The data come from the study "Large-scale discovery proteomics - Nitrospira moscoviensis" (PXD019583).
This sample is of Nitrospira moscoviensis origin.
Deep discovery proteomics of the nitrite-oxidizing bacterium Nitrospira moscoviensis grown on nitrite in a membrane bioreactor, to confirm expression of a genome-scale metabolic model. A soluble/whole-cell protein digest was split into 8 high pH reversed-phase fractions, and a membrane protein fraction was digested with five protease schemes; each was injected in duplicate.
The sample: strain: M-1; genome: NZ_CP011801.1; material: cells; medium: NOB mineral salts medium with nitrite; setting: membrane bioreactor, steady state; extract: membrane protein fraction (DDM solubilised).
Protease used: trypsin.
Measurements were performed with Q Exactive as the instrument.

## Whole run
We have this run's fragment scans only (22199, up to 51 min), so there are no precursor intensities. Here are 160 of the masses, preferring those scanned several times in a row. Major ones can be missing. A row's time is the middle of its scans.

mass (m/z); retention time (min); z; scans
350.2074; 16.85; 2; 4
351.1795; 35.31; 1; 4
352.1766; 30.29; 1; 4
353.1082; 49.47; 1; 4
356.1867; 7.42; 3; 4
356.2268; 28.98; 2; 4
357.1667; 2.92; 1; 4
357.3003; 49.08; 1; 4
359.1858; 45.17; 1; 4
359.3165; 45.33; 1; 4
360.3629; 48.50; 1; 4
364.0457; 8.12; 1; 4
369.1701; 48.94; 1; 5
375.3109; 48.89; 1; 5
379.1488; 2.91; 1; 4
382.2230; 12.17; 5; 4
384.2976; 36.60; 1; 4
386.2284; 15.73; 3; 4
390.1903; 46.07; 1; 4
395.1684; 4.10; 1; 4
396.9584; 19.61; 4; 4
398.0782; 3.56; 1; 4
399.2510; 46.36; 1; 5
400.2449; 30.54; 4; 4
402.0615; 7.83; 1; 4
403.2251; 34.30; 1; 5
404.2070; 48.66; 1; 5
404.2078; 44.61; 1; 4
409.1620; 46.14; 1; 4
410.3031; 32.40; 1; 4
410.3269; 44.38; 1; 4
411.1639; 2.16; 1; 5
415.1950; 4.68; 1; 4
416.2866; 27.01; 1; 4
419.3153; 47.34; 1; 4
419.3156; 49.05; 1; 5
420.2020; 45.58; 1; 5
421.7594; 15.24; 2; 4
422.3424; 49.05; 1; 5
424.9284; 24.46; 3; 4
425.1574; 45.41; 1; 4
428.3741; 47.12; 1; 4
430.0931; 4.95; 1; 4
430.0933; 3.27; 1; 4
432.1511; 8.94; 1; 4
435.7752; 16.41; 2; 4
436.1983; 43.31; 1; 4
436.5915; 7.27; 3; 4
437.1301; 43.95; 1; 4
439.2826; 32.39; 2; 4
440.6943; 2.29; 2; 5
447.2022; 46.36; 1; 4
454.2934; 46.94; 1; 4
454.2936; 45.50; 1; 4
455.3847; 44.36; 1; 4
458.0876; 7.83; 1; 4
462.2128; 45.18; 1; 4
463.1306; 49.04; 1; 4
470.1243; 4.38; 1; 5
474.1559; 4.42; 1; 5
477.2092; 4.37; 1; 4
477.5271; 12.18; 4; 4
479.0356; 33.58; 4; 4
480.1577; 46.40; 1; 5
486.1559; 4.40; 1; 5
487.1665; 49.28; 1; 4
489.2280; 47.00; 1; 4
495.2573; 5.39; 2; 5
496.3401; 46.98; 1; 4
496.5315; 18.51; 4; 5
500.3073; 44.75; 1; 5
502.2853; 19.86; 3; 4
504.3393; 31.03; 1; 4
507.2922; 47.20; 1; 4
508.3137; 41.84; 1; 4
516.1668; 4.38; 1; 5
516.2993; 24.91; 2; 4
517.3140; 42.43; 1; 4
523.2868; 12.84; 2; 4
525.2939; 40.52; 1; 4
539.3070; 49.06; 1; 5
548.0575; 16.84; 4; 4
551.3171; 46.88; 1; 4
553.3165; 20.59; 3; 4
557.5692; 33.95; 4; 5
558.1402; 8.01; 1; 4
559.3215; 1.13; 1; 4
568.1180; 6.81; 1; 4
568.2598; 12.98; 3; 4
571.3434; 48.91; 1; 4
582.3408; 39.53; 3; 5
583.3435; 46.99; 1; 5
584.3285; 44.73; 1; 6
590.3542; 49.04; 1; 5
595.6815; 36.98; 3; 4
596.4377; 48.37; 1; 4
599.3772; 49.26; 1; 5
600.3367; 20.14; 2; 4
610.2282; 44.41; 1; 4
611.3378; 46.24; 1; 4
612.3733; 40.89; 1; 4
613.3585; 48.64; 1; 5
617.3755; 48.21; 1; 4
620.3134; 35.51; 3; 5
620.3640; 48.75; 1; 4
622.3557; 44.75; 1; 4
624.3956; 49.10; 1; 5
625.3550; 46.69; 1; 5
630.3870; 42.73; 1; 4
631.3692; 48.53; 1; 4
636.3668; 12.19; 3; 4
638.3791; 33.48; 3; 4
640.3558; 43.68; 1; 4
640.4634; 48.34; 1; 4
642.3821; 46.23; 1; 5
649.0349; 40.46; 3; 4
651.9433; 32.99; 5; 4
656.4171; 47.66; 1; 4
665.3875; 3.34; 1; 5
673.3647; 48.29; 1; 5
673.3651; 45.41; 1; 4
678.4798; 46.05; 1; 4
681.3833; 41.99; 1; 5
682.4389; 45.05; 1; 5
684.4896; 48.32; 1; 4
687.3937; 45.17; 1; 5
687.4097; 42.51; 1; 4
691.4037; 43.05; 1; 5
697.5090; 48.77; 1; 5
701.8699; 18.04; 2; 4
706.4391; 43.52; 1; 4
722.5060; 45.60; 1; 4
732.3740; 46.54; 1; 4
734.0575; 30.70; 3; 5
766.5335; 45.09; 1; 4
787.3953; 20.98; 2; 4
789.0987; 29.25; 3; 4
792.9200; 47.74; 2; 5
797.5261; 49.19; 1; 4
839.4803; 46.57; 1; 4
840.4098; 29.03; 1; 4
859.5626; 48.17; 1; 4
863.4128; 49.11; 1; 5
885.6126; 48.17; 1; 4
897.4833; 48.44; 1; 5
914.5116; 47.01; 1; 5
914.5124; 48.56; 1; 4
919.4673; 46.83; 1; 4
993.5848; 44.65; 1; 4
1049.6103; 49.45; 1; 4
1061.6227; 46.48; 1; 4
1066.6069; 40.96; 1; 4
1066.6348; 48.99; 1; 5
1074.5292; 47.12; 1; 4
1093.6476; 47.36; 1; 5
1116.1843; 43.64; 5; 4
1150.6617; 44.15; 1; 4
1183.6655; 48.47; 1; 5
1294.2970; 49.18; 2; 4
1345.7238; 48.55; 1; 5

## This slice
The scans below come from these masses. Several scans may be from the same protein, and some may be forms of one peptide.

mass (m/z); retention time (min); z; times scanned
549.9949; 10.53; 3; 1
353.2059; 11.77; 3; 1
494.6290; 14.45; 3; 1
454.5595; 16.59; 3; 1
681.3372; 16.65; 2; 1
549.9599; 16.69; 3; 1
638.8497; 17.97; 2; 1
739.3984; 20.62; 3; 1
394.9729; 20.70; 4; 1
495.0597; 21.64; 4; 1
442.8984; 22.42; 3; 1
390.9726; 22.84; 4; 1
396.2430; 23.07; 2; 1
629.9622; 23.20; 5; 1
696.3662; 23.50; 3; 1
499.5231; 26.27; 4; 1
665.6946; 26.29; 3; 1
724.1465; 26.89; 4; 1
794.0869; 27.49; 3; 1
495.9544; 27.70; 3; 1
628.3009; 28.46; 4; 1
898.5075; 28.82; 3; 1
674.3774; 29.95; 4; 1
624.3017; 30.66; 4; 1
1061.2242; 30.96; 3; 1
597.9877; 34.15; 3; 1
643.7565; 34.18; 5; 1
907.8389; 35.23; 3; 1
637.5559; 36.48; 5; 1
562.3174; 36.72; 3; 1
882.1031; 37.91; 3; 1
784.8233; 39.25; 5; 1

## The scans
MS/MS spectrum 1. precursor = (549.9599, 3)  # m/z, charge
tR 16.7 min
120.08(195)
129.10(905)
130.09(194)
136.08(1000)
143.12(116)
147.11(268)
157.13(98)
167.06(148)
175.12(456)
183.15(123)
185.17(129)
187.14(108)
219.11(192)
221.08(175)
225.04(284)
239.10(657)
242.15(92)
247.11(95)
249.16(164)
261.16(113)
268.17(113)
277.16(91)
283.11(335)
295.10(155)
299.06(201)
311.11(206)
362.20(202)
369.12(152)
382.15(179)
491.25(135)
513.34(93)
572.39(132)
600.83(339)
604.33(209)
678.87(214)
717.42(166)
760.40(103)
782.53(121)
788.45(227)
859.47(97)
Fragment annotation: 175.12 [y1 +R] | 600.83 [y12++] | 678.87 [y14++ +GV] | 760.40 [y15++ +Y] | 136.08 [immonium Y]
Sequence: AGYGVVGAASRGEQAVR
Probability correct: 85%
From: Putative Histidine kinase family (NITMOv2_2701, A0A0K2GER9)
Probably co-isolated: M[Oxidation]YAIIETGGK (2+), giving 147.11 [y1] | 261.16 [y3] | 311.11 [b2] | 362.20 [y4] | 382.15 [b3] | 604.33 [y6] | 717.42 [y7] | 788.45 [y8]

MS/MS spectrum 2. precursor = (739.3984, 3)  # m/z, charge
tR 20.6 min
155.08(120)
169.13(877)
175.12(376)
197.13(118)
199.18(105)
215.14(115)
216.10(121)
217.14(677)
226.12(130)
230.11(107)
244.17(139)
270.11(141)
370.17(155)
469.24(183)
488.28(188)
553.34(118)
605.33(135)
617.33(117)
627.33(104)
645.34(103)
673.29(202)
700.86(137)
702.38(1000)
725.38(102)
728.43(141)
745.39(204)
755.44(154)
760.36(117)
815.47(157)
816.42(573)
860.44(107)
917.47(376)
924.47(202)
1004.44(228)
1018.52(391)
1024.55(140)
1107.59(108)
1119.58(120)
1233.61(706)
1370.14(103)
Fragment annotation: 605.33 [y6] | 702.38 [y7 +P] | 815.47 [y8 +L] | 755.44 [b6] | 1024.55 [b9 +PGD] | 627.33 [b11++ +TQ] | 700.86 [b12++ +F] | 1107.59 [b10-H2O] | 270.11 [PGD internal] | 370.17 [PGSQ internal] | 469.24 [PGSQV internal]
Sequence: KVRIEEPGDTQFLPGSQVSK selected as M+1
Probability correct: 90%
From: DNA-directed RNA polymerase subunit beta' (rpoC, A0A0K2G9J9)

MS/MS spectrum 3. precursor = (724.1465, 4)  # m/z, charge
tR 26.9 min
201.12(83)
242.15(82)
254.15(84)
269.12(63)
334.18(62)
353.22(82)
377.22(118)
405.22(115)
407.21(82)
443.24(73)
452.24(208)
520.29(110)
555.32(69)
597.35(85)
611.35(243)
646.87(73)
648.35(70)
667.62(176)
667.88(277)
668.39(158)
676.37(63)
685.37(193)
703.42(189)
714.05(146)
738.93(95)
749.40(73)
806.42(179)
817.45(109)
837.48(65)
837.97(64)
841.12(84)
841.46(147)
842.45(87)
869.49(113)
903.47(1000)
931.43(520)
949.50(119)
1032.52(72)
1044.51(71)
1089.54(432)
Fragment annotation: 407.21 [y3 +TMR] | 520.29 [y4 +L] | 648.35 [y5 +Q] | 749.40 [y6 +T] | 806.42 [y7 +G] | 903.47 [y8 +P] | 452.24 [y8++] | 1032.52 [y9 +E] | 1089.54 [y10 +G] | 555.32 [b5] | 869.49 [b8 +KGE] | 611.35 [b12++] | 703.42 [b14++ +IA] | 738.93 [b15++ +A] | 443.24 [y8-H2O++] | 837.48 [b17-H2O++] | 837.97 [b17-NH3++] | 201.12 [SI internal] | 242.15 [QL internal] | 254.15 [PVG internal] | 353.22 [PVGV internal]
Sequence: GRLVEKGEPVGVIAAQSIGEPGTQLTMR
Probability correct: 99%
From: DNA-directed RNA polymerase subunit beta' (rpoC, A0A0K2G9J9)

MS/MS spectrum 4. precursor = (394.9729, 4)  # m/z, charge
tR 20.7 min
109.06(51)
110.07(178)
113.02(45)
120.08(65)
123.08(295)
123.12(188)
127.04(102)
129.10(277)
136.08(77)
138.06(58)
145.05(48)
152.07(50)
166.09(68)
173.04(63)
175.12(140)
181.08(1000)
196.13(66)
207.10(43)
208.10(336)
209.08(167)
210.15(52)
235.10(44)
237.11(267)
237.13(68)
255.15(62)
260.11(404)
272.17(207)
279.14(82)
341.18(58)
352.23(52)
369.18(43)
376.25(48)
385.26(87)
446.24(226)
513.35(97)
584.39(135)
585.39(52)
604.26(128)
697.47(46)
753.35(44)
Fragment annotation: 175.12 [y1 +R] | 272.17 [y2 +P] | 385.26 [y3 +I] | 513.35 [y4 +K] | 584.39 [y5 +A] | 697.47 [y6 +L] | 255.15 [y2-NH3] | 110.07 [immonium H]
Sequence: GAM[Oxidation]VHPGDVLAKIPR
Probability correct: 90%
From: DNA-directed RNA polymerase subunit beta' (rpoC, A0A0K2G9J9)

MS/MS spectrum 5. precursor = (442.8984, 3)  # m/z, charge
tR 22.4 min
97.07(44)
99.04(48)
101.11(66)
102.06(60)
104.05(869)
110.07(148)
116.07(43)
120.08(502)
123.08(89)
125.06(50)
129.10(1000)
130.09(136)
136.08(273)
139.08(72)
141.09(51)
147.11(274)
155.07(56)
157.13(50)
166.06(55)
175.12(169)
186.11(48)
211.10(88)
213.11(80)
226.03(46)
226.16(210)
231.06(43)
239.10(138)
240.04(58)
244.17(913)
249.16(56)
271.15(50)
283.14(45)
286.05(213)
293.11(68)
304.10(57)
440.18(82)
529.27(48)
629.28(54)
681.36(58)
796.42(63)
Fragment annotation: 147.11 [y1 +K] | 244.17 [y2 +P] | 796.42 [y6] | 304.10 [b3 +MGD] | 129.10 [y1-H2O] | 130.09 [y1-NH3] | 226.16 [y2-H2O] | 293.11 [EY internal] | 440.18 [EYF internal] | 101.11 [immonium K] | 102.06 [immonium E] | 104.05 [immonium M] | 120.08 [immonium F] | 136.08 [immonium Y]
Sequence: MGDVKEYFIPK
Probability correct: 90%
From: DNA-directed RNA polymerase subunit beta' (rpoC, A0A0K2G9J9)

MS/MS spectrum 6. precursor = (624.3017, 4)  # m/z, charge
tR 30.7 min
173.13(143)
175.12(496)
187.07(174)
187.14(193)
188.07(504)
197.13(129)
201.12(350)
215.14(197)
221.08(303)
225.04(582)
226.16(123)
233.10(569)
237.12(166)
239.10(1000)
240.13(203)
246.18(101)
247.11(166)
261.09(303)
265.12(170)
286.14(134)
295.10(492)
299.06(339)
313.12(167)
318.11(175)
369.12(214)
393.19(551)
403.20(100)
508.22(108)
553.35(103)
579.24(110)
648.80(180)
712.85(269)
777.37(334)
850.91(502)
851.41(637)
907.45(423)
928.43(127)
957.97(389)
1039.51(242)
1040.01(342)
Fragment annotation: 175.12 [y1 +R] | 393.19 [y3 +SM] | 508.22 [y4 +D] | 928.43 [y8] | 648.80 [y11++ +PRD] | 712.85 [y12++ +K] | 777.37 [y13++ +E] | 850.91 [y14++ +F] | 907.45 [y15++ +L] | 957.97 [y16++ +T] | 1039.51 [y17++ +Y] | 261.09 [b2 +ME] | 318.11 [b3 +G] | 233.10 [a2] | 286.14 [EGV internal] | 851.41 [y14++ 13C] | 1040.01 [y17++ 13C]
Sequence: MEGVYTLFEKPRDSVSFDSMR
Probability correct: 99%
From: DNA-directed RNA polymerase subunit beta' (rpoC, A0A0K2G9J9)

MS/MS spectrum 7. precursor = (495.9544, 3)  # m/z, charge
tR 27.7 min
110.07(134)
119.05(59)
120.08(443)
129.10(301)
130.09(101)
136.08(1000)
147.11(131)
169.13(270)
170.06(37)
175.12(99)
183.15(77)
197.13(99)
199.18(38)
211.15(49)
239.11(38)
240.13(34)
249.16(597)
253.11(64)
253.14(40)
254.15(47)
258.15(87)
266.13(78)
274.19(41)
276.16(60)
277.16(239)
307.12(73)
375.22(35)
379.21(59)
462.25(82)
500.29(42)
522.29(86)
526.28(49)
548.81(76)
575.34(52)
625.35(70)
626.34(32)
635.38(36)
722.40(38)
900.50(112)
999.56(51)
Fragment annotation: 147.11 [y1 +K] | 276.16 [y2 +E] | 375.22 [y3 +V] | 522.29 [y4 +F] | 635.38 [y5 +I] | 900.50 [y8 +GAH] | 999.56 [y9 +V] | 500.29 [y9++] | 548.81 [y10++ +P] | 277.16 [b2 +YL] | 129.10 [y1-H2O] | 130.09 [y1-NH3] | 258.15 [y2-H2O] | 249.16 [a2] | 169.13 [PV-CO internal] | 183.15 [LP-CO internal] | 197.13 [PV internal] | 211.15 [LP internal] | 254.15 [PVG internal] | 266.13 [GAH internal] | 379.21 [GAHI internal] | 462.25 [PVGAH internal] | 110.07 [immonium H] | 120.08 [immonium F] | 136.08 [immonium Y]
Sequence: YLLPVGAHIFVEK
Probability correct: 99%
From: DNA-directed RNA polymerase subunit beta' (rpoC, A0A0K2G9J9)

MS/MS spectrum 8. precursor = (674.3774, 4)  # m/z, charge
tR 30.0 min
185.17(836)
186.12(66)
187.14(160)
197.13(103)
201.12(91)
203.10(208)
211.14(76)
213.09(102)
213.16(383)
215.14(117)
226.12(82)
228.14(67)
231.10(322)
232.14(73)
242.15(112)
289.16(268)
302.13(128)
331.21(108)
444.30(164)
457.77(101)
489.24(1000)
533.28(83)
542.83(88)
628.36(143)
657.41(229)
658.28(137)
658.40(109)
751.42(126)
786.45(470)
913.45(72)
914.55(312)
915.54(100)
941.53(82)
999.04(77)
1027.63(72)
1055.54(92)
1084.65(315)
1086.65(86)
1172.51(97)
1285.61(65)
Fragment annotation: 232.14 [y2 +GR] | 331.21 [y3 +V] | 444.30 [y4 +I] | 657.41 [y6 +NV] | 786.45 [y7 +E] | 914.55 [y8 +K] | 457.77 [y8++] | 1027.63 [y9 +L] | 1084.65 [y10 +G] | 542.83 [y10++] | 941.53 [y17++] | 999.04 [y18++ +N[Deamidated]] | 751.42 [y21+++ +AAI] | 213.16 [b2 +VL] | 185.17 [a2] | 187.14 [LT-CO internal] | 197.13 [LT-H2O internal] | 203.10 [TE-CO internal] | 213.09 [TE-H2O internal] | 215.14 [LT internal] | 228.14 [NL internal] | 231.10 [TE internal] | 302.13 [TEA internal]
Sequence: VLTEAAIN[Deamidated]GREDNLLGLKENVIVGR
Probability correct: 90%
From: DNA-directed RNA polymerase subunit beta' (rpoC, A0A0K2G9J9)

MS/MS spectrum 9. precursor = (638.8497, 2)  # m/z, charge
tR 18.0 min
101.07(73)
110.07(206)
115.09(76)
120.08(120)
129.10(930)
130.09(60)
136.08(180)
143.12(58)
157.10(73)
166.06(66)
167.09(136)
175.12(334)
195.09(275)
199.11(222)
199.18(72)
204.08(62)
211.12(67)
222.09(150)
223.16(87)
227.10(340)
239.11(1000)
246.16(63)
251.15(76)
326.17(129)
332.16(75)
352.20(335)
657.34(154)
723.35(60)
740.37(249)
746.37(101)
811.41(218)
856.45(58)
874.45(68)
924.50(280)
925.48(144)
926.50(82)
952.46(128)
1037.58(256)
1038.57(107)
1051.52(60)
Fragment annotation: none made
Sequence: none found

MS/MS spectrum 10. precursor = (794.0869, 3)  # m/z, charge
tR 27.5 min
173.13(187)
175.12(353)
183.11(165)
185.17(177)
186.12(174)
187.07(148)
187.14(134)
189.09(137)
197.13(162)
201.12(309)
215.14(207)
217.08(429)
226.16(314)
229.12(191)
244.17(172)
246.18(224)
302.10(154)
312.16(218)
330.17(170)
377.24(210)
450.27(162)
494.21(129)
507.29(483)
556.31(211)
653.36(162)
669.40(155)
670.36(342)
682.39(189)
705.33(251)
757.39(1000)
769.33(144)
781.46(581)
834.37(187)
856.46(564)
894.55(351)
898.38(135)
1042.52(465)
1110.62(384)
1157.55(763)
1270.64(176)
Fragment annotation: 246.18 [y2 +VK] | 197.13 [y3++ +F] | 450.27 [y4 +G] | 507.29 [y5 +G] | 670.36 [y6 +Y] | 757.39 [y7 +S] | 856.46 [y8 +V] | 1042.52 [y10 +GE] | 1157.55 [y11 +D] | 1270.64 [y12 +I] | 226.16 [b2 +KP] | 682.39 [b6] | 781.46 [b7 +V] | 894.55 [b8 +I] | 1110.62 [b10 +SE] | 173.13 [IS-CO internal] | 183.11 [IS-H2O internal] | 187.07 [GE internal] | 189.09 [SE-CO internal] | 201.12 [IS internal] | 217.08 [SE internal] | 229.12 [ID internal] | 302.10 [DGE internal] | 312.16 [ISE-H2O internal] | 330.17 [ISE internal] | 653.36 [PKEQAV internal]
Sequence: KPKEQAVISEIDGEVSYGGFVK
Probability correct: 99%
From: DNA-directed RNA polymerase subunit beta' (rpoC, A0A0K2G9J9)

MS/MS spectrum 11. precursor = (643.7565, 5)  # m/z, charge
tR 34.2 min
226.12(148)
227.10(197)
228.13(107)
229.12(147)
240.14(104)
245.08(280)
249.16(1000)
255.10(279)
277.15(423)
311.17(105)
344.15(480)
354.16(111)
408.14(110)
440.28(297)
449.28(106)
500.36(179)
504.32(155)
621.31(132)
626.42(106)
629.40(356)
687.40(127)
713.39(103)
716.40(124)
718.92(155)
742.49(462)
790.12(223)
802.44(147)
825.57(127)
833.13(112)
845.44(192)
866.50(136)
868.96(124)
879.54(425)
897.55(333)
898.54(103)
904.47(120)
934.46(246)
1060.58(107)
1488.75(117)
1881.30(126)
Fragment annotation: 500.36 [y4] | 629.40 [y5 +E] | 742.49 [y6 +I] | 879.54 [y7 +H] | 440.28 [y7++] | 504.32 [y8++ +K] | 718.92 [y12++] | 277.15 [b2 +YL] | 249.16 [a2] | 228.13 [VQ internal] | 229.12 [EV internal] | 245.08 [DE internal] | 344.15 [VDE internal]
Sequence: YLVDEVQDVYRLQGVSINDKHIEIIVR selected as M+1
Probability correct: 85%
From: DNA-directed RNA polymerase subunit beta' (rpoC, A0A0K2G9J9)

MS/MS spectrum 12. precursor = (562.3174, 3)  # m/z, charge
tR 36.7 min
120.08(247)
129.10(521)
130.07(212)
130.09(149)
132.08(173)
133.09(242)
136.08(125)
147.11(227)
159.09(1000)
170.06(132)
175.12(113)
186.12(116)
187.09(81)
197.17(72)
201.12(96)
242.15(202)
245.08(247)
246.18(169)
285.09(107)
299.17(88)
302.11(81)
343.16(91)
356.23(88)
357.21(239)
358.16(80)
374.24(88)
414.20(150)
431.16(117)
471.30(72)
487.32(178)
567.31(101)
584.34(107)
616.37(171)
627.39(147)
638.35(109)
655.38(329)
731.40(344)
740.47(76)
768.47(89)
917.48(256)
Fragment annotation: 147.11 [y1 +K] | 246.18 [y2 +V] | 374.24 [y3 +Q] | 487.32 [y4 +L] | 616.37 [y5 +E] | 731.40 [y6 +D] | 917.48 [y7 +W] | 357.21 [b3 +KID] | 584.34 [b5 +IN] | 655.38 [b6 +A] | 768.47 [b7 +L] | 129.10 [y1-H2O] | 130.09 [y1-NH3] | 356.23 [y3-H2O] | 567.31 [b5-NH3] | 638.35 [b6-NH3] | 627.39 [a6] | 740.47 [a7] | 242.15 [LQ internal] | 245.08 [DE internal] | 299.17 [INA internal] | 302.11 [WD internal] | 343.16 [DIN internal] | 358.16 [DEL internal] | 414.20 [DINA internal] | 431.16 [WDE internal] | 159.09 [immonium W]
Sequence: KIDINALWDELQVK
Probability correct: 99%
From: DNA-directed RNA polymerase subunit beta' (rpoC, A0A0K2G9J9)

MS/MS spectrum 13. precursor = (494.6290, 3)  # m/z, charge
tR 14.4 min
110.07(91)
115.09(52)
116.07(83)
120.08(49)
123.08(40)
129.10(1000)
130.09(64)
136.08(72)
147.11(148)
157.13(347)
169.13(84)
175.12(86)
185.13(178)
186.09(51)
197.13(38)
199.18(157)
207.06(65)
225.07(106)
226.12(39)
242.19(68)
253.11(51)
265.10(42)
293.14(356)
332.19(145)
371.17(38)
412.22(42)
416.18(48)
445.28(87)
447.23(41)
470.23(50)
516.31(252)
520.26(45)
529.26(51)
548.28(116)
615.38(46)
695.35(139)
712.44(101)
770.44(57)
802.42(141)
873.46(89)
Fragment annotation: 147.11 [y1 +K] | 332.19 [y3 +GQ] | 445.28 [y4 +L] | 516.31 [y5 +A] | 615.38 [y6 +V] | 712.44 [y7 +P] | 242.19 [b2 +IK] | 770.44 [b7] | 129.10 [y1-H2O] | 130.09 [y1-NH3] | 169.13 [b3-H2O++] | 416.18 [KDGD internal]
Sequence: IKIKDGDPVALGQK
Probability correct: 99%
From: DNA-directed RNA polymerase subunit beta' (rpoC, A0A0K2G9J9)

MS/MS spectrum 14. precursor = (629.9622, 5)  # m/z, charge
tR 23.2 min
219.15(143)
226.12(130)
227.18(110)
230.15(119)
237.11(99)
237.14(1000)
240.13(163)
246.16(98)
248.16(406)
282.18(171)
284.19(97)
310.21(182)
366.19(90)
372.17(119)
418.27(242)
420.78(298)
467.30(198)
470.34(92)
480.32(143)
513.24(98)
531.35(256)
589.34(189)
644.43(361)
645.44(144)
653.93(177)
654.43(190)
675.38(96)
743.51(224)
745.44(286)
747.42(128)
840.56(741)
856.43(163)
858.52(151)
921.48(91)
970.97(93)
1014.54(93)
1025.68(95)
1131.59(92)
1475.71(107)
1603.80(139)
Fragment annotation: 248.16 [y2 +TK] | 418.27 [y4 +GI] | 531.35 [y5 +L] | 644.43 [y6 +L] | 743.51 [y7 +V] | 840.56 [y8 +P] | 420.78 [y8++] | 1025.68 [y10 +GK] | 653.93 [y13++ +PAL] | 237.14 [b2 +HV] | 513.24 [b4 +FE] | 856.43 [b15++] | 230.15 [y2-H2O] | 366.19 [b3-H2O] | 227.18 [LL internal] | 282.18 [PAL internal] | 310.21 [PVL internal] | 467.30 [PALGK internal] | 480.32 [PVLLG internal] | 654.43 [y13++ 13C]
Sequence: HVFEKENERVLESGGKPALGKPVLLGITK
Probability correct: 90%
From: DNA-directed RNA polymerase subunit beta' (rpoC, A0A0K2G9J9)

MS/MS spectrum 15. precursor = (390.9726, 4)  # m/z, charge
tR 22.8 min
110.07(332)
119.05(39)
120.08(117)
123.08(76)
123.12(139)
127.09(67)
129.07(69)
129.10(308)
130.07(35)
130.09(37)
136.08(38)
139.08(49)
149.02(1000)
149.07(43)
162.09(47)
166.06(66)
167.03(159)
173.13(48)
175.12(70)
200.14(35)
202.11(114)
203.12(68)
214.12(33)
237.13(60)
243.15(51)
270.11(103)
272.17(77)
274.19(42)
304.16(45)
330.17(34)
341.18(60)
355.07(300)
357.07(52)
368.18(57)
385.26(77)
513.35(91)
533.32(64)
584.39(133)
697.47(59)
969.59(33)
Against scan 4, the neutral mass is about 16.00 Da lighter. The peaks in common include scan 4's y1, y2, y3, y4, y5 and y6.
Fragment annotation: 175.12 [y1 +R] | 272.17 [y2 +P] | 385.26 [y3 +I] | 513.35 [y4 +K] | 584.39 [y5 +A] | 697.47 [y6 +L] | 533.32 [y10++] | 129.07 [b2 +GA] | 270.11 [PGD internal] | 368.18 [MVH internal] | 110.07 [immonium H]
Sequence: GAMVHPGDVLAKIPR
Probability correct: 99%
From: DNA-directed RNA polymerase subunit beta' (rpoC, A0A0K2G9J9)

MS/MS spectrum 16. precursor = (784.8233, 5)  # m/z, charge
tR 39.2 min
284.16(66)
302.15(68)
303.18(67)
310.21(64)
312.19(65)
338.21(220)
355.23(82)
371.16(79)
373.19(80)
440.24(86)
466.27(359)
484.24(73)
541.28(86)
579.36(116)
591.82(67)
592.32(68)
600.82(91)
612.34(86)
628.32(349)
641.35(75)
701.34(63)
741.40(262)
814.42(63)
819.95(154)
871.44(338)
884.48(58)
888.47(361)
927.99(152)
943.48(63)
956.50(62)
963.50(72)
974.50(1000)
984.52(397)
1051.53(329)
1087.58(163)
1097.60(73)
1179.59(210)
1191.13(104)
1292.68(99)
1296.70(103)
Fragment annotation: 303.18 [y3 +GAR] | 440.24 [y4 +H] | 541.28 [y5 +T] | 628.32 [y6 +S] | 741.40 [y7 +I] | 888.47 [y8 +F] | 1051.53 [y9 +Y] | 1179.59 [y10 +Q] | 1292.68 [y11 +L] | 1191.13 [y21++] | 302.15 [b3 +GLM] | 373.19 [b4 +A] | 871.44 [b9] | 984.52 [b10 +I] | 1097.60 [b11 +I] | 819.95 [b16++] | 956.50 [b27+++] | 312.19 [TPI internal] | 371.16 [PSGE internal] | 484.24 [PSGEI internal]
Sequence: GLMAKPSGEIIETPITANFREGLTVLQYFISTHGAR selected as M+2
Probability correct: 85%
From: DNA-directed RNA polymerase subunit beta' (rpoC, A0A0K2G9J9)

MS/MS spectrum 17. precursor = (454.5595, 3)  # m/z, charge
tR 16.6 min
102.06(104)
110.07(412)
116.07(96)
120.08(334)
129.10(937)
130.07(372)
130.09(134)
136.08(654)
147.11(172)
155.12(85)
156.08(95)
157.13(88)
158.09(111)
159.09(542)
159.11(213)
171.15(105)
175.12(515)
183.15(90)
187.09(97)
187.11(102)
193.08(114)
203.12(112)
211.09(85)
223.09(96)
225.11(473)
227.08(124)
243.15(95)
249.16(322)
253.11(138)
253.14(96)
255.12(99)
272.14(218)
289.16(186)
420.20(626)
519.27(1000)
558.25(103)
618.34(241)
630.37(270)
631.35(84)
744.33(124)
Fragment annotation: 175.12 [y1 +R] | 289.16 [y2 +N] | 420.20 [y3 +M] | 519.27 [y4 +V] | 618.34 [y5 +V] | 243.15 [b2 +NK] | 558.25 [b5 +EGE] | 744.33 [b6 +W] | 158.09 [y1-NH3] | 272.14 [y2-NH3] | 102.06 [immonium E] | 159.09 [immonium W]
Sequence: NKEGEWVVMNR
Probability correct: 98%
From: DNA-directed RNA polymerase subunit beta' (rpoC, A0A0K2G9J9)

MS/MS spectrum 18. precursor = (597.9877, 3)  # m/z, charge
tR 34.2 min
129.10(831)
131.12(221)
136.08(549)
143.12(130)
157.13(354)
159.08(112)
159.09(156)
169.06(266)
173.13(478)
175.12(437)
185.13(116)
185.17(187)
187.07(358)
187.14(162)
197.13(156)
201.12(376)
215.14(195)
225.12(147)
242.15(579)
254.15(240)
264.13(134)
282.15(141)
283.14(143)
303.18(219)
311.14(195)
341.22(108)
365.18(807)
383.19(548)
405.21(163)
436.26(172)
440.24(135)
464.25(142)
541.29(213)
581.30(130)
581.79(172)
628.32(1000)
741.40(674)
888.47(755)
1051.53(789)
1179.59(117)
Fragment annotation: 175.12 [y1 +R] | 303.18 [y3 +GA] | 440.24 [y4 +H] | 541.29 [y5 +T] | 628.32 [y6 +S] | 888.47 [y8 +FI] | 1179.59 [y10 +QY] | 187.07 [b2 +EG] | 741.40 [b7] | 1051.53 [b9 +YF] | 581.30 [y10-H2O++] | 581.79 [y10-NH3++] | 169.06 [b2-H2O] | 282.15 [b3-H2O] | 383.19 [b4-H2O] | 159.08 [a2] | 173.13 [TV-CO internal] | 187.14 [LT-CO internal] | 197.13 [LT-H2O internal] | 201.12 [TV internal] | 215.14 [LT internal] | 242.15 [LQ internal] | 283.14 [YF-CO internal] | 311.14 [YF internal] | 341.22 [VLQ internal] | 405.21 [LQY internal] | 136.08 [immonium Y]
Sequence: EGLTVLQYFISTHGAR
Probability correct: 99%
From: DNA-directed RNA polymerase subunit beta' (rpoC, A0A0K2G9J9)

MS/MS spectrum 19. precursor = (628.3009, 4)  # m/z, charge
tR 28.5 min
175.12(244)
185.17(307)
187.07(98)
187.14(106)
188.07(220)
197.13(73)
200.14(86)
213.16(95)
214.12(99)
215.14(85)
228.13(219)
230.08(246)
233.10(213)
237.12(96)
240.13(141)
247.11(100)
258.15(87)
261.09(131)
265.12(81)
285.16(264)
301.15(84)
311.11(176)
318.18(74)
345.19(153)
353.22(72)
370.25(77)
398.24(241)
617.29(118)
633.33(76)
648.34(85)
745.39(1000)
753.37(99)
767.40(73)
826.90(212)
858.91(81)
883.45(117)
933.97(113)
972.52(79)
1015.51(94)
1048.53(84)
Relative to scan 6, this peptide measures about 16.00 Da heavier. Shared peaks include that scan's b2 and y1. Moved by the same mass, divided by the ion's charge: that scan's y14++ to 858.91.
Fragment annotation: 175.12 [y1 +R] | 858.91 [y14++] | 261.09 [b2 +ME] | 345.19 [y3-CH4SO] | 826.90 [y14-CH4SO++] | 233.10 [a2]
Sequence: MEGVYTLFEKPRDSVSFDSM[Oxidation]R
Probability correct: 60%
From: DNA-directed RNA polymerase subunit beta' (rpoC, A0A0K2G9J9), if the peptide is right

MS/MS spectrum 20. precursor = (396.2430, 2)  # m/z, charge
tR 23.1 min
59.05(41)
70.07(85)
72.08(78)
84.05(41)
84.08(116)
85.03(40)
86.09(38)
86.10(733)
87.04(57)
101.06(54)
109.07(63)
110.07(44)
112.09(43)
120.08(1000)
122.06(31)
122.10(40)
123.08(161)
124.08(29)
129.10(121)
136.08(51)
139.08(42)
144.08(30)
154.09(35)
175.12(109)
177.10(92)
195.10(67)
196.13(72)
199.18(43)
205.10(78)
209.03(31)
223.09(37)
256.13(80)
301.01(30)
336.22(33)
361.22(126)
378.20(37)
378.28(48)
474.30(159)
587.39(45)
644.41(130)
Fragment annotation: 175.12 [y1 +R] | 361.22 [y3 +SV] | 474.30 [y4 +L] | 587.39 [y5 +L] | 644.41 [y6 +G] | 205.10 [b2 +FG] | 177.10 [a2] | 72.08 [immonium V] | 86.10 [immonium L/I] | 120.08 [immonium F]
Sequence: FGLLSVR
Probability correct: 99%
From: Putative Histidine kinase family (NITMOv2_2701, A0A0K2GER9)

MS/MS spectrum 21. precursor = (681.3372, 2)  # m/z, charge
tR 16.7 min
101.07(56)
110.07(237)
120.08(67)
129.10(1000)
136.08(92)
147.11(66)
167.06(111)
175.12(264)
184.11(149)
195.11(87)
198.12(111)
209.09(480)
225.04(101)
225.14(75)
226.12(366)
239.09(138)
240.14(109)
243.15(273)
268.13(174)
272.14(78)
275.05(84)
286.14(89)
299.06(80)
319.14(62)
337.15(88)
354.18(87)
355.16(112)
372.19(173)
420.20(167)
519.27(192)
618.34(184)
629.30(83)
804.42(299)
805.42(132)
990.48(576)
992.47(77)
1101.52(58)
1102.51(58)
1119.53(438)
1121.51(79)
The same neutral mass as scan 17, at another charge and at about the same time. Recurring here: that scan's b2, y1, y3, y4 and y5.
Fragment annotation: 175.12 [y1 +R] | 420.20 [y3 +MN] | 519.27 [y4 +V] | 618.34 [y5 +V] | 804.42 [y6 +W] | 990.48 [y8 +GE] | 1119.53 [y9 +E] | 243.15 [b2 +NK] | 372.19 [b3 +E] | 272.14 [y2-NH3] | 1101.52 [y9-H2O] | 1102.51 [y9-NH3] | 225.14 [b2-H2O] | 226.12 [b2-NH3] | 354.18 [b3-H2O] | 355.16 [b3-NH3]
Sequence: NKEGEWVVMNR
Probability correct: 99%
From: DNA-directed RNA polymerase subunit beta' (rpoC, A0A0K2G9J9)

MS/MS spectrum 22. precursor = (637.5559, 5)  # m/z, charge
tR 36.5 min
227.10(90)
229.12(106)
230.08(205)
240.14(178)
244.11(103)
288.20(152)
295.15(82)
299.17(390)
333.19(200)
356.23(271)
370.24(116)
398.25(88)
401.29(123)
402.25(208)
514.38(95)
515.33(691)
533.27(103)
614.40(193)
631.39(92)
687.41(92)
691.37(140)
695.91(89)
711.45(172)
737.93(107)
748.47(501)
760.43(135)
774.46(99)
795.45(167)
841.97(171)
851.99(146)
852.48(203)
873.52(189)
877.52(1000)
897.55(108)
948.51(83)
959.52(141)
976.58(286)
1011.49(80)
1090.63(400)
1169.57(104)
Fragment annotation: 402.25 [y3 +LNR] | 515.33 [y4 +L] | 614.40 [y5 +V] | 711.45 [y6 +P] | 356.23 [y6++] | 737.93 [y12++] | 795.45 [y13++ +D] | 851.99 [y14++ +L] | 691.37 [b11++] | 852.48 [y14++ 13C]
Sequence: LVEKERPEVWDVLDEVIREHPVLLNR selected as M+1
Probability correct: 90%
From: DNA-directed RNA polymerase subunit beta' (rpoC, A0A0K2G9J9)

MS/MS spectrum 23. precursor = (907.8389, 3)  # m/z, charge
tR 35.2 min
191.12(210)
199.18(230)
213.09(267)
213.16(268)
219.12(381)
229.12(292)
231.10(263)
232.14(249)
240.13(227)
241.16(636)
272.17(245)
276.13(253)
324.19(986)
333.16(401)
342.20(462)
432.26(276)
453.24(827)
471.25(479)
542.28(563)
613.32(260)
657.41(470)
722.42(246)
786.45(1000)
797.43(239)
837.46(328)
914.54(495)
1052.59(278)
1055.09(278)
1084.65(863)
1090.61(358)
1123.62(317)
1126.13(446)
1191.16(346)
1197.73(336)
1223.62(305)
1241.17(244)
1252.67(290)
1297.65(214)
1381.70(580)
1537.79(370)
Relative to scan 8, the neutral mass is about 27.01 Da heavier. Shared peaks include that scan's y2, y6, y7, y8 and y10.
Fragment annotation: 232.14 [y2 +GR] | 657.41 [y6] | 786.45 [y7 +E] | 914.54 [y8 +K] | 1084.65 [y10 +GL] | 1197.73 [y11 +L] | 1055.09 [y19++] | 1090.61 [y20++ +A] | 1126.13 [y21++ +A] | 1241.17 [y23++ +TE] | 241.16 [b2 +[Formyl]-VL] | 342.20 [b3 +T] | 471.25 [b4 +E] | 542.28 [b5 +A] | 613.32 [b6 +A] | 1297.65 [b12] | 324.19 [b3-H2O] | 453.24 [b4-H2O] | 213.16 [a2] | 213.09 [TE-H2O internal] | 231.10 [TE internal]
Sequence: [Formyl]-VLTEAAINGREDNLLGLKENVIVGR
Probability correct: 90%
From: DNA-directed RNA polymerase subunit beta' (rpoC, A0A0K2G9J9)

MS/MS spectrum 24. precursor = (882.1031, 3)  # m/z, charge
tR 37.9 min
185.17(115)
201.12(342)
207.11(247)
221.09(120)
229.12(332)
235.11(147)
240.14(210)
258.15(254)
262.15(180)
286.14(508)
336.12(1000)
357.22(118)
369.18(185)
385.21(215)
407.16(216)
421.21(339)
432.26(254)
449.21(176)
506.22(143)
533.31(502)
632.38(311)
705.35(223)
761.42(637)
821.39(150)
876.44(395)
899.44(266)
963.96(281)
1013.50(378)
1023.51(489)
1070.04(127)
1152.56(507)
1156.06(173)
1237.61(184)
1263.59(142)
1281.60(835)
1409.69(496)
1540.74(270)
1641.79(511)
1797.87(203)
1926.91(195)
Fragment annotation: 262.15 [y2 +SR] | 432.26 [y4 +GL] | 533.31 [y5 +T] | 632.38 [y6 +V] | 761.42 [y7 +E] | 876.44 [y8 +D] | 1023.51 [y9 +F] | 1152.56 [y10 +E] | 1281.60 [y11 +E] | 1409.69 [y12 +K] | 705.35 [y12++] | 1540.74 [y13 +M] | 1641.79 [y14 +T] | 821.39 [y14++] | 1797.87 [y16 +GV] | 899.44 [y16++] | 1926.91 [y17 +E] | 963.96 [y17++] | 1013.50 [y18++ +V] | 1070.04 [y19++ +I] | 1156.06 [y21++ +GD] | 506.22 [b5] | 1263.59 [y11-H2O] | 201.12 [VT internal] | 207.11 [AY-CO internal] | 221.09 [YG internal] | 229.12 [DI internal] | 235.11 [AY internal] | 240.14 [KE-H2O internal] | 258.15 [KE internal] | 286.14 [GDI internal] | 336.12 [YGD internal] | 385.21 [GDIV internal] | 407.16 [AYGD internal] | 449.21 [YGDI internal]
Sequence: VAYGDIVEGVTMKEEFDEVTGLSR
Probability correct: 99%
From: DNA-directed RNA polymerase subunit beta' (rpoC, A0A0K2G9J9)

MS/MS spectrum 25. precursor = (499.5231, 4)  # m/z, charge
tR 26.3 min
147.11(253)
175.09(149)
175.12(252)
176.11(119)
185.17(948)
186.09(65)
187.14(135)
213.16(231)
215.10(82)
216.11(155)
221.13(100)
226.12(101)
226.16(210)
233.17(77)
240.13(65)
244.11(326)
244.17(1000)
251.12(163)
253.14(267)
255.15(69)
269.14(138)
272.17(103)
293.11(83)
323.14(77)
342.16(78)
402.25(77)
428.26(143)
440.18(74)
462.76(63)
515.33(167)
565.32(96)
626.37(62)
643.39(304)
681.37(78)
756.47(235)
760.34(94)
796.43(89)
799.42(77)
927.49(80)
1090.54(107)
Against scan 5, the neutral mass is about 668.39 Da heavier. Shared peaks include that scan's y1, y2 and y6.
Fragment annotation: 147.11 [y1 +K] | 244.17 [y2 +P] | 796.43 [y6] | 462.76 [y7++ +K] | 213.16 [b2 +VL] | 226.16 [y2-H2O] | 185.17 [a2] | 440.18 [EYF internal]
Sequence: VLVDNKMGDVKEYFIPK
Probability correct: 90%
From: DNA-directed RNA polymerase subunit beta' (rpoC, A0A0K2G9J9)
Probably co-isolated: GWIQLVQR (2+), giving 175.12 [y1] | 244.11 [b2] | 402.25 [y3] | 515.33 [y4] | 643.39 [y5] | 756.47 [y6]

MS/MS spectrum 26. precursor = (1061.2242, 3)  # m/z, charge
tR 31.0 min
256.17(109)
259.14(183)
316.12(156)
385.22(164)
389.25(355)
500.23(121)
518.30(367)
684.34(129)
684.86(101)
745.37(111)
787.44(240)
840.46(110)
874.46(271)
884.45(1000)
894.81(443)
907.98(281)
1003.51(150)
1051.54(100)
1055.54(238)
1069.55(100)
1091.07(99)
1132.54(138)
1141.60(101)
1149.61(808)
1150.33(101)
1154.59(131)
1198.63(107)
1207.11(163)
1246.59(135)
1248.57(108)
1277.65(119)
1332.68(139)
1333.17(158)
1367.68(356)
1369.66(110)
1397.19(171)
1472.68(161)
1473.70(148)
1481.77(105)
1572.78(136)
Fragment annotation: 389.25 [y3 +LTR] | 518.30 [y4 +E] | 874.46 [y7 +INE] | 1003.51 [y8 +E] | 1132.54 [y9 +E] | 1246.59 [y10 +N] | 745.37 [y12++ +SR] | 907.98 [y15++ +IIV] | 1051.54 [y18++ +TGE] | 1149.61 [y20++ +PV] | 1207.11 [y21++ +D] | 256.17 [b3 +LAA] | 500.23 [b5 +ED] | 385.22 [b7++ +IR] | 884.45 [b8 +D] | 1367.68 [b13] | 684.34 [b13++] | 1154.59 [b21++] | 1332.68 [b24++ +INE] | 1397.19 [b25++ +E] | 259.14 [y2-NH3] | 1472.68 [y12-NH3] | 1055.54 [precursor-NH3+++] | 316.12 [AED internal]
Sequence: LAAEDIRDPVTGEIIVSRNEEINEELTR
Probability correct: 90%
From: DNA-directed RNA polymerase subunit beta' (rpoC, A0A0K2G9J9)

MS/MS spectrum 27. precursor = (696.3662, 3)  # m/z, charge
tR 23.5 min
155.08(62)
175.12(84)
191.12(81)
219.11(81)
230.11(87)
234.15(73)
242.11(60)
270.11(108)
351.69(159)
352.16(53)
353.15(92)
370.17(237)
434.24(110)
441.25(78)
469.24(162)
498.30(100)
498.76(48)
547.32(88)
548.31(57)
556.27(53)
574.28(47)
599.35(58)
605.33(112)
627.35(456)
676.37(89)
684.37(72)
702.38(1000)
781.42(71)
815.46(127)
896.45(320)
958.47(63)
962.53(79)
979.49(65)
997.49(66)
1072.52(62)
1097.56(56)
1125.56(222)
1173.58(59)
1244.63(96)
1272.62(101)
Fragment annotation: 234.15 [y2 +SK] | 605.33 [y6] | 702.38 [y7 +P] | 351.69 [y7++] | 815.46 [y8 +L] | 962.53 [y9 +F] | 498.30 [b4] | 627.35 [b5 +E] | 781.42 [b7 +PG] | 896.45 [b8 +D] | 997.49 [b9 +T] | 1125.56 [b10 +Q] | 1272.62 [b11 +F] | 684.37 [y7-H2O] | 979.49 [b9-H2O] | 599.35 [a5] | 1097.56 [a10] | 1244.63 [a11] | 155.08 [PG internal] | 230.11 [TQ internal] | 242.11 [PGS internal] | 270.11 [PGD internal] | 370.17 [PGSQ internal] | 469.24 [PGSQV internal] | 556.27 [PGSQVS internal]
Sequence: VRIEEPGDTQFLPGSQVSK
Probability correct: 99%
From: DNA-directed RNA polymerase subunit beta' (rpoC, A0A0K2G9J9)

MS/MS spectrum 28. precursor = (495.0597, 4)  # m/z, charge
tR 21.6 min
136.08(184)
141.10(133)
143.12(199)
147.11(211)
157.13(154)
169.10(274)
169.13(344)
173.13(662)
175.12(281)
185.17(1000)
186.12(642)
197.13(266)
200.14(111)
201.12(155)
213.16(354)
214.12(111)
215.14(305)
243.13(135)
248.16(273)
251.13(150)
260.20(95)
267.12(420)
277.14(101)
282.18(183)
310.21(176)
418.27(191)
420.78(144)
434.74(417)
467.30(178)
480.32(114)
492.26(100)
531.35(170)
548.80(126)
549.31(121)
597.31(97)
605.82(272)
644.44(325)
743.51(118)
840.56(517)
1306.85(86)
Relative to scan 14, the neutral mass is about 1168.56 Da lighter. Shared peaks include that scan's y2, y4, y5, y6, y7, y8 and y8++.
Fragment annotation: 147.11 [y1 +K] | 248.16 [y2 +T] | 418.27 [y4 +GI] | 531.35 [y5 +L] | 644.44 [y6 +L] | 743.51 [y7 +V] | 840.56 [y8 +P] | 420.78 [y8++] | 1306.85 [y13] | 213.16 [b2 +VL] | 201.12 [y4-NH3++] | 185.17 [a2] | 282.18 [PAL internal] | 310.21 [PVL internal] | 467.30 [PALGK internal] | 480.32 [PVLLG internal]
Sequence: VLESGGKPALGKPVLLGITK
Probability correct: 90%
From: DNA-directed RNA polymerase subunit beta' (rpoC, A0A0K2G9J9)

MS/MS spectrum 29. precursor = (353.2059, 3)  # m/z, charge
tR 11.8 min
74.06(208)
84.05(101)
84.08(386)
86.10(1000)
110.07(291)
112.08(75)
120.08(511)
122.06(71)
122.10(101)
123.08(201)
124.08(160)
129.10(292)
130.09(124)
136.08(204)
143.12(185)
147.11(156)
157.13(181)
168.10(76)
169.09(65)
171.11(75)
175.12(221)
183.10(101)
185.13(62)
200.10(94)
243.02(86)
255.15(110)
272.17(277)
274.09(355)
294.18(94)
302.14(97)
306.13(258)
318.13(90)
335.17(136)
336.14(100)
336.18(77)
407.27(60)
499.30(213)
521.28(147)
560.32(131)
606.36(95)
Fragment annotation: 175.12 [y1 +R] | 272.17 [y2 +P] | 499.30 [y5 +GGL] | 255.15 [y2-NH3] | 74.06 [a1] | 84.08 [immonium K-NH3] | 86.10 [immonium L/I]
Sequence: TKDITGGLPR
Probability correct: 90%
From: DNA-directed RNA polymerase subunit beta' (rpoC, A0A0K2G9J9)

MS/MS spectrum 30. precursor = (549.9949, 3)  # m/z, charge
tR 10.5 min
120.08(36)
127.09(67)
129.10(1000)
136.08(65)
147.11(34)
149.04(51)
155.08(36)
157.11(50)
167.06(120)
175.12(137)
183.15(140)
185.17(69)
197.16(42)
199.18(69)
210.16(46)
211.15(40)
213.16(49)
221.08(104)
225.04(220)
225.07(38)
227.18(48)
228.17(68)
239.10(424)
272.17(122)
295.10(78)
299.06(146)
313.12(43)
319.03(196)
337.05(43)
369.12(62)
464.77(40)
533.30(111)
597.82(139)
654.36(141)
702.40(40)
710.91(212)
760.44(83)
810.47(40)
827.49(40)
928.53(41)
Fragment annotation: 175.12 [y1 +R] | 272.17 [y2 +P] | 827.49 [y7] | 928.53 [y8 +T] | 464.77 [y8++] | 533.30 [y9++ +H] | 597.82 [y10++ +E] | 654.36 [y11++ +I] | 710.91 [y12++ +I] | 760.44 [y13++ +V] | 228.17 [b2 +KV] | 157.11 [y1-H2O] | 810.47 [y7-NH3] | 702.40 [y12-NH3++] | 210.16 [b2-H2O] | 211.15 [b2-NH3]
Sequence: KVIIEHTGQTLRPR
Probability correct: 99%
From: DNA-directed RNA polymerase subunit beta' (rpoC, A0A0K2G9J9)

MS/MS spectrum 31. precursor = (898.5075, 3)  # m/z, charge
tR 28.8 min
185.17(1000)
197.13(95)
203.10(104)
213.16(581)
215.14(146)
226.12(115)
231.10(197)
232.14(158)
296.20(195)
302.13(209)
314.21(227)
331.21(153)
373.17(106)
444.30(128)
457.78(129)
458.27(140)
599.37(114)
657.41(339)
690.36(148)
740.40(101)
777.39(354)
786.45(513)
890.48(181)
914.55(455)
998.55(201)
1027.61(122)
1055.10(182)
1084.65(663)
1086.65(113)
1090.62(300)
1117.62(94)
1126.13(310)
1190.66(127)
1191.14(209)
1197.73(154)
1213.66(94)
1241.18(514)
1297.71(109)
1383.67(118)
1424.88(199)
Against scan 8, this peptide measures about 0.98 Da lighter. The peaks in common include that scan's y3, y4, y6, y7, y8, y8++, y9 and y10. Shifted by that mass, divided by the ion's charge: scan 8's y18++ to 998.55.
Fragment annotation: 232.14 [y2 +GR] | 331.21 [y3 +V] | 444.30 [y4 +I] | 657.41 [y6 +NV] | 786.45 [y7 +E] | 914.55 [y8 +K] | 457.78 [y8++] | 1027.61 [y9 +L] | 1084.65 [y10 +G] | 1197.73 [y11 +L] | 599.37 [y11++] | 1424.88 [y13 +NL] | 998.55 [y18++] | 1055.10 [y19++ +I] | 1090.62 [y20++ +A] | 1126.13 [y21++ +A] | 1190.66 [y22++ +E] | 1241.18 [y23++ +T] | 1297.71 [y24++ +L] | 213.16 [b2 +VL] | 314.21 [b3 +T] | 1383.67 [b13] | 890.48 [b17++] | 1117.62 [y21-NH3++] | 296.20 [b3-H2O] | 185.17 [a2] | 197.13 [LT-H2O internal] | 203.10 [TE-CO internal] | 215.14 [LT internal] | 231.10 [TE internal] | 302.13 [TEA internal] | 373.17 [TEAA internal] | 458.27 [y8++ 13C]
Sequence: VLTEAAINGREDNLLGLKENVIVGR
Probability correct: 99%
From: DNA-directed RNA polymerase subunit beta' (rpoC, A0A0K2G9J9)

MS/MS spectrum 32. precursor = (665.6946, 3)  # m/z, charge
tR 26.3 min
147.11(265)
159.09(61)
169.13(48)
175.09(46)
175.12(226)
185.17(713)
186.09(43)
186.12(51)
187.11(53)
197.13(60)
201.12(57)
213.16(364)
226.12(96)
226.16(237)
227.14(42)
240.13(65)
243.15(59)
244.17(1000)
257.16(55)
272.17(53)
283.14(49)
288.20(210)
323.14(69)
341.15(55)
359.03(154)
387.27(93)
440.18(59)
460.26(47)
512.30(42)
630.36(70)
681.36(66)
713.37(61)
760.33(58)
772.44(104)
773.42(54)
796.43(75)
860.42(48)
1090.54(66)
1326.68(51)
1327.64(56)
Same neutral mass as scan 25, in a different charge state and at about the same time. Recurring here: that scan's b2, y1, y2 and y6.
Fragment annotation: 147.11 [y1 +K] | 244.17 [y2 +P] | 796.43 [y6] | 512.30 [y8++ +VK] | 1326.68 [y11 +MGD] | 213.16 [b2 +VL] | 226.16 [y2-H2O] | 227.14 [y2-NH3] | 185.17 [a2] | 243.15 [NK internal] | 440.18 [EYF internal]
Sequence: VLVDNKMGDVKEYFIPK
Probability correct: 90%
From: DNA-directed RNA polymerase subunit beta' (rpoC, A0A0K2G9J9)

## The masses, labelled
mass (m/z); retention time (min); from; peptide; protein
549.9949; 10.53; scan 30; KVIIEHTGQTLRPR; rpoC
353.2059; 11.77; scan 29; TKDITGGLPR; rpoC
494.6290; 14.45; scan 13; IKIKDGDPVALGQK; rpoC
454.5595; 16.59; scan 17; NKEGEWVVMNR; rpoC
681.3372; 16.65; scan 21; NKEGEWVVMNR; rpoC
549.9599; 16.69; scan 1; AGYGVVGAASRGEQAVR; Putative Histidine kinase family (A0A0K2GER9)
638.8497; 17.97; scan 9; unknown; -
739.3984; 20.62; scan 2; KVRIEEPGDTQFLPGSQVSK selected as M+1; rpoC
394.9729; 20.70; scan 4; GAM[Oxidation]VHPGDVLAKIPR; rpoC
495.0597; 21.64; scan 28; VLESGGKPALGKPVLLGITK; rpoC
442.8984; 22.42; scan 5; MGDVKEYFIPK; rpoC
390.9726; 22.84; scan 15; GAMVHPGDVLAKIPR; rpoC
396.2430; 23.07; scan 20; FGLLSVR; Putative Histidine kinase family (A0A0K2GER9)
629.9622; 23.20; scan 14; HVFEKENERVLESGGKPALGKPVLLGITK; rpoC
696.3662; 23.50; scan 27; VRIEEPGDTQFLPGSQVSK; rpoC
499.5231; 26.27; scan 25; VLVDNKMGDVKEYFIPK; rpoC
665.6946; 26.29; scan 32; VLVDNKMGDVKEYFIPK; rpoC
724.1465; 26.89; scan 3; GRLVEKGEPVGVIAAQSIGEPGTQLTMR; rpoC
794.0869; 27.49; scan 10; KPKEQAVISEIDGEVSYGGFVK; rpoC
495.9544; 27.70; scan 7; YLLPVGAHIFVEK; rpoC
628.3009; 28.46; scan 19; MEGVYTLFEKPRDSVSFDSM[Oxidation]R (uncertain); rpoC, if the peptide is right
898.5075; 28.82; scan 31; VLTEAAINGREDNLLGLKENVIVGR; rpoC
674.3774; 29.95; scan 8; VLTEAAIN[Deamidated]GREDNLLGLKENVIVGR; rpoC
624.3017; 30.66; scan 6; MEGVYTLFEKPRDSVSFDSMR; rpoC
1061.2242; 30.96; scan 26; LAAEDIRDPVTGEIIVSRNEEINEELTR; rpoC
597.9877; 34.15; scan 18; EGLTVLQYFISTHGAR; rpoC
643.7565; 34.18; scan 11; YLVDEVQDVYRLQGVSINDKHIEIIVR selected as M+1; rpoC
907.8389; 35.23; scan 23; [Formyl]-VLTEAAINGREDNLLGLKENVIVGR; rpoC
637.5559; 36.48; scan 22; LVEKERPEVWDVLDEVIREHPVLLNR selected as M+1; rpoC
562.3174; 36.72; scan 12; KIDINALWDELQVK; rpoC
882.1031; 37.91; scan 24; VAYGDIVEGVTMKEEFDEVTGLSR; rpoC
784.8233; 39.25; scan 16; GLMAKPSGEIIETPITANFREGLTVLQYFISTHGAR selected as M+2; rpoC

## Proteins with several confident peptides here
- Scans 1 and 20: 2 peptides of Putative Histidine kinase family (NITMOv2_2701, A0A0K2GER9). These scans cover residues 26-42 and 462-468 of its 685 residues.
- Scans 2, 3, 4, 5, 6, 7, 8, 10, 11, 12, 13, 14, 15, 16, 17, 18, 21, 22, 23, 24, 25, 26, 27, 28, 29, 30, 31 and 32: 23 peptides of DNA-directed RNA polymerase subunit beta' (rpoC, A0A0K2G9J9). These scans cover residues 1-21, 192-205, 401-426, 727-762, 825-852, 888-915, 962-972, 997-1010, 1029-1066, 1089-1116, 1121-1130, 1139-1160, 1165-1181, 1221-1247, 1252-1300 and 1320-1344 of its 1395 residues. Scan 19 may belong here too.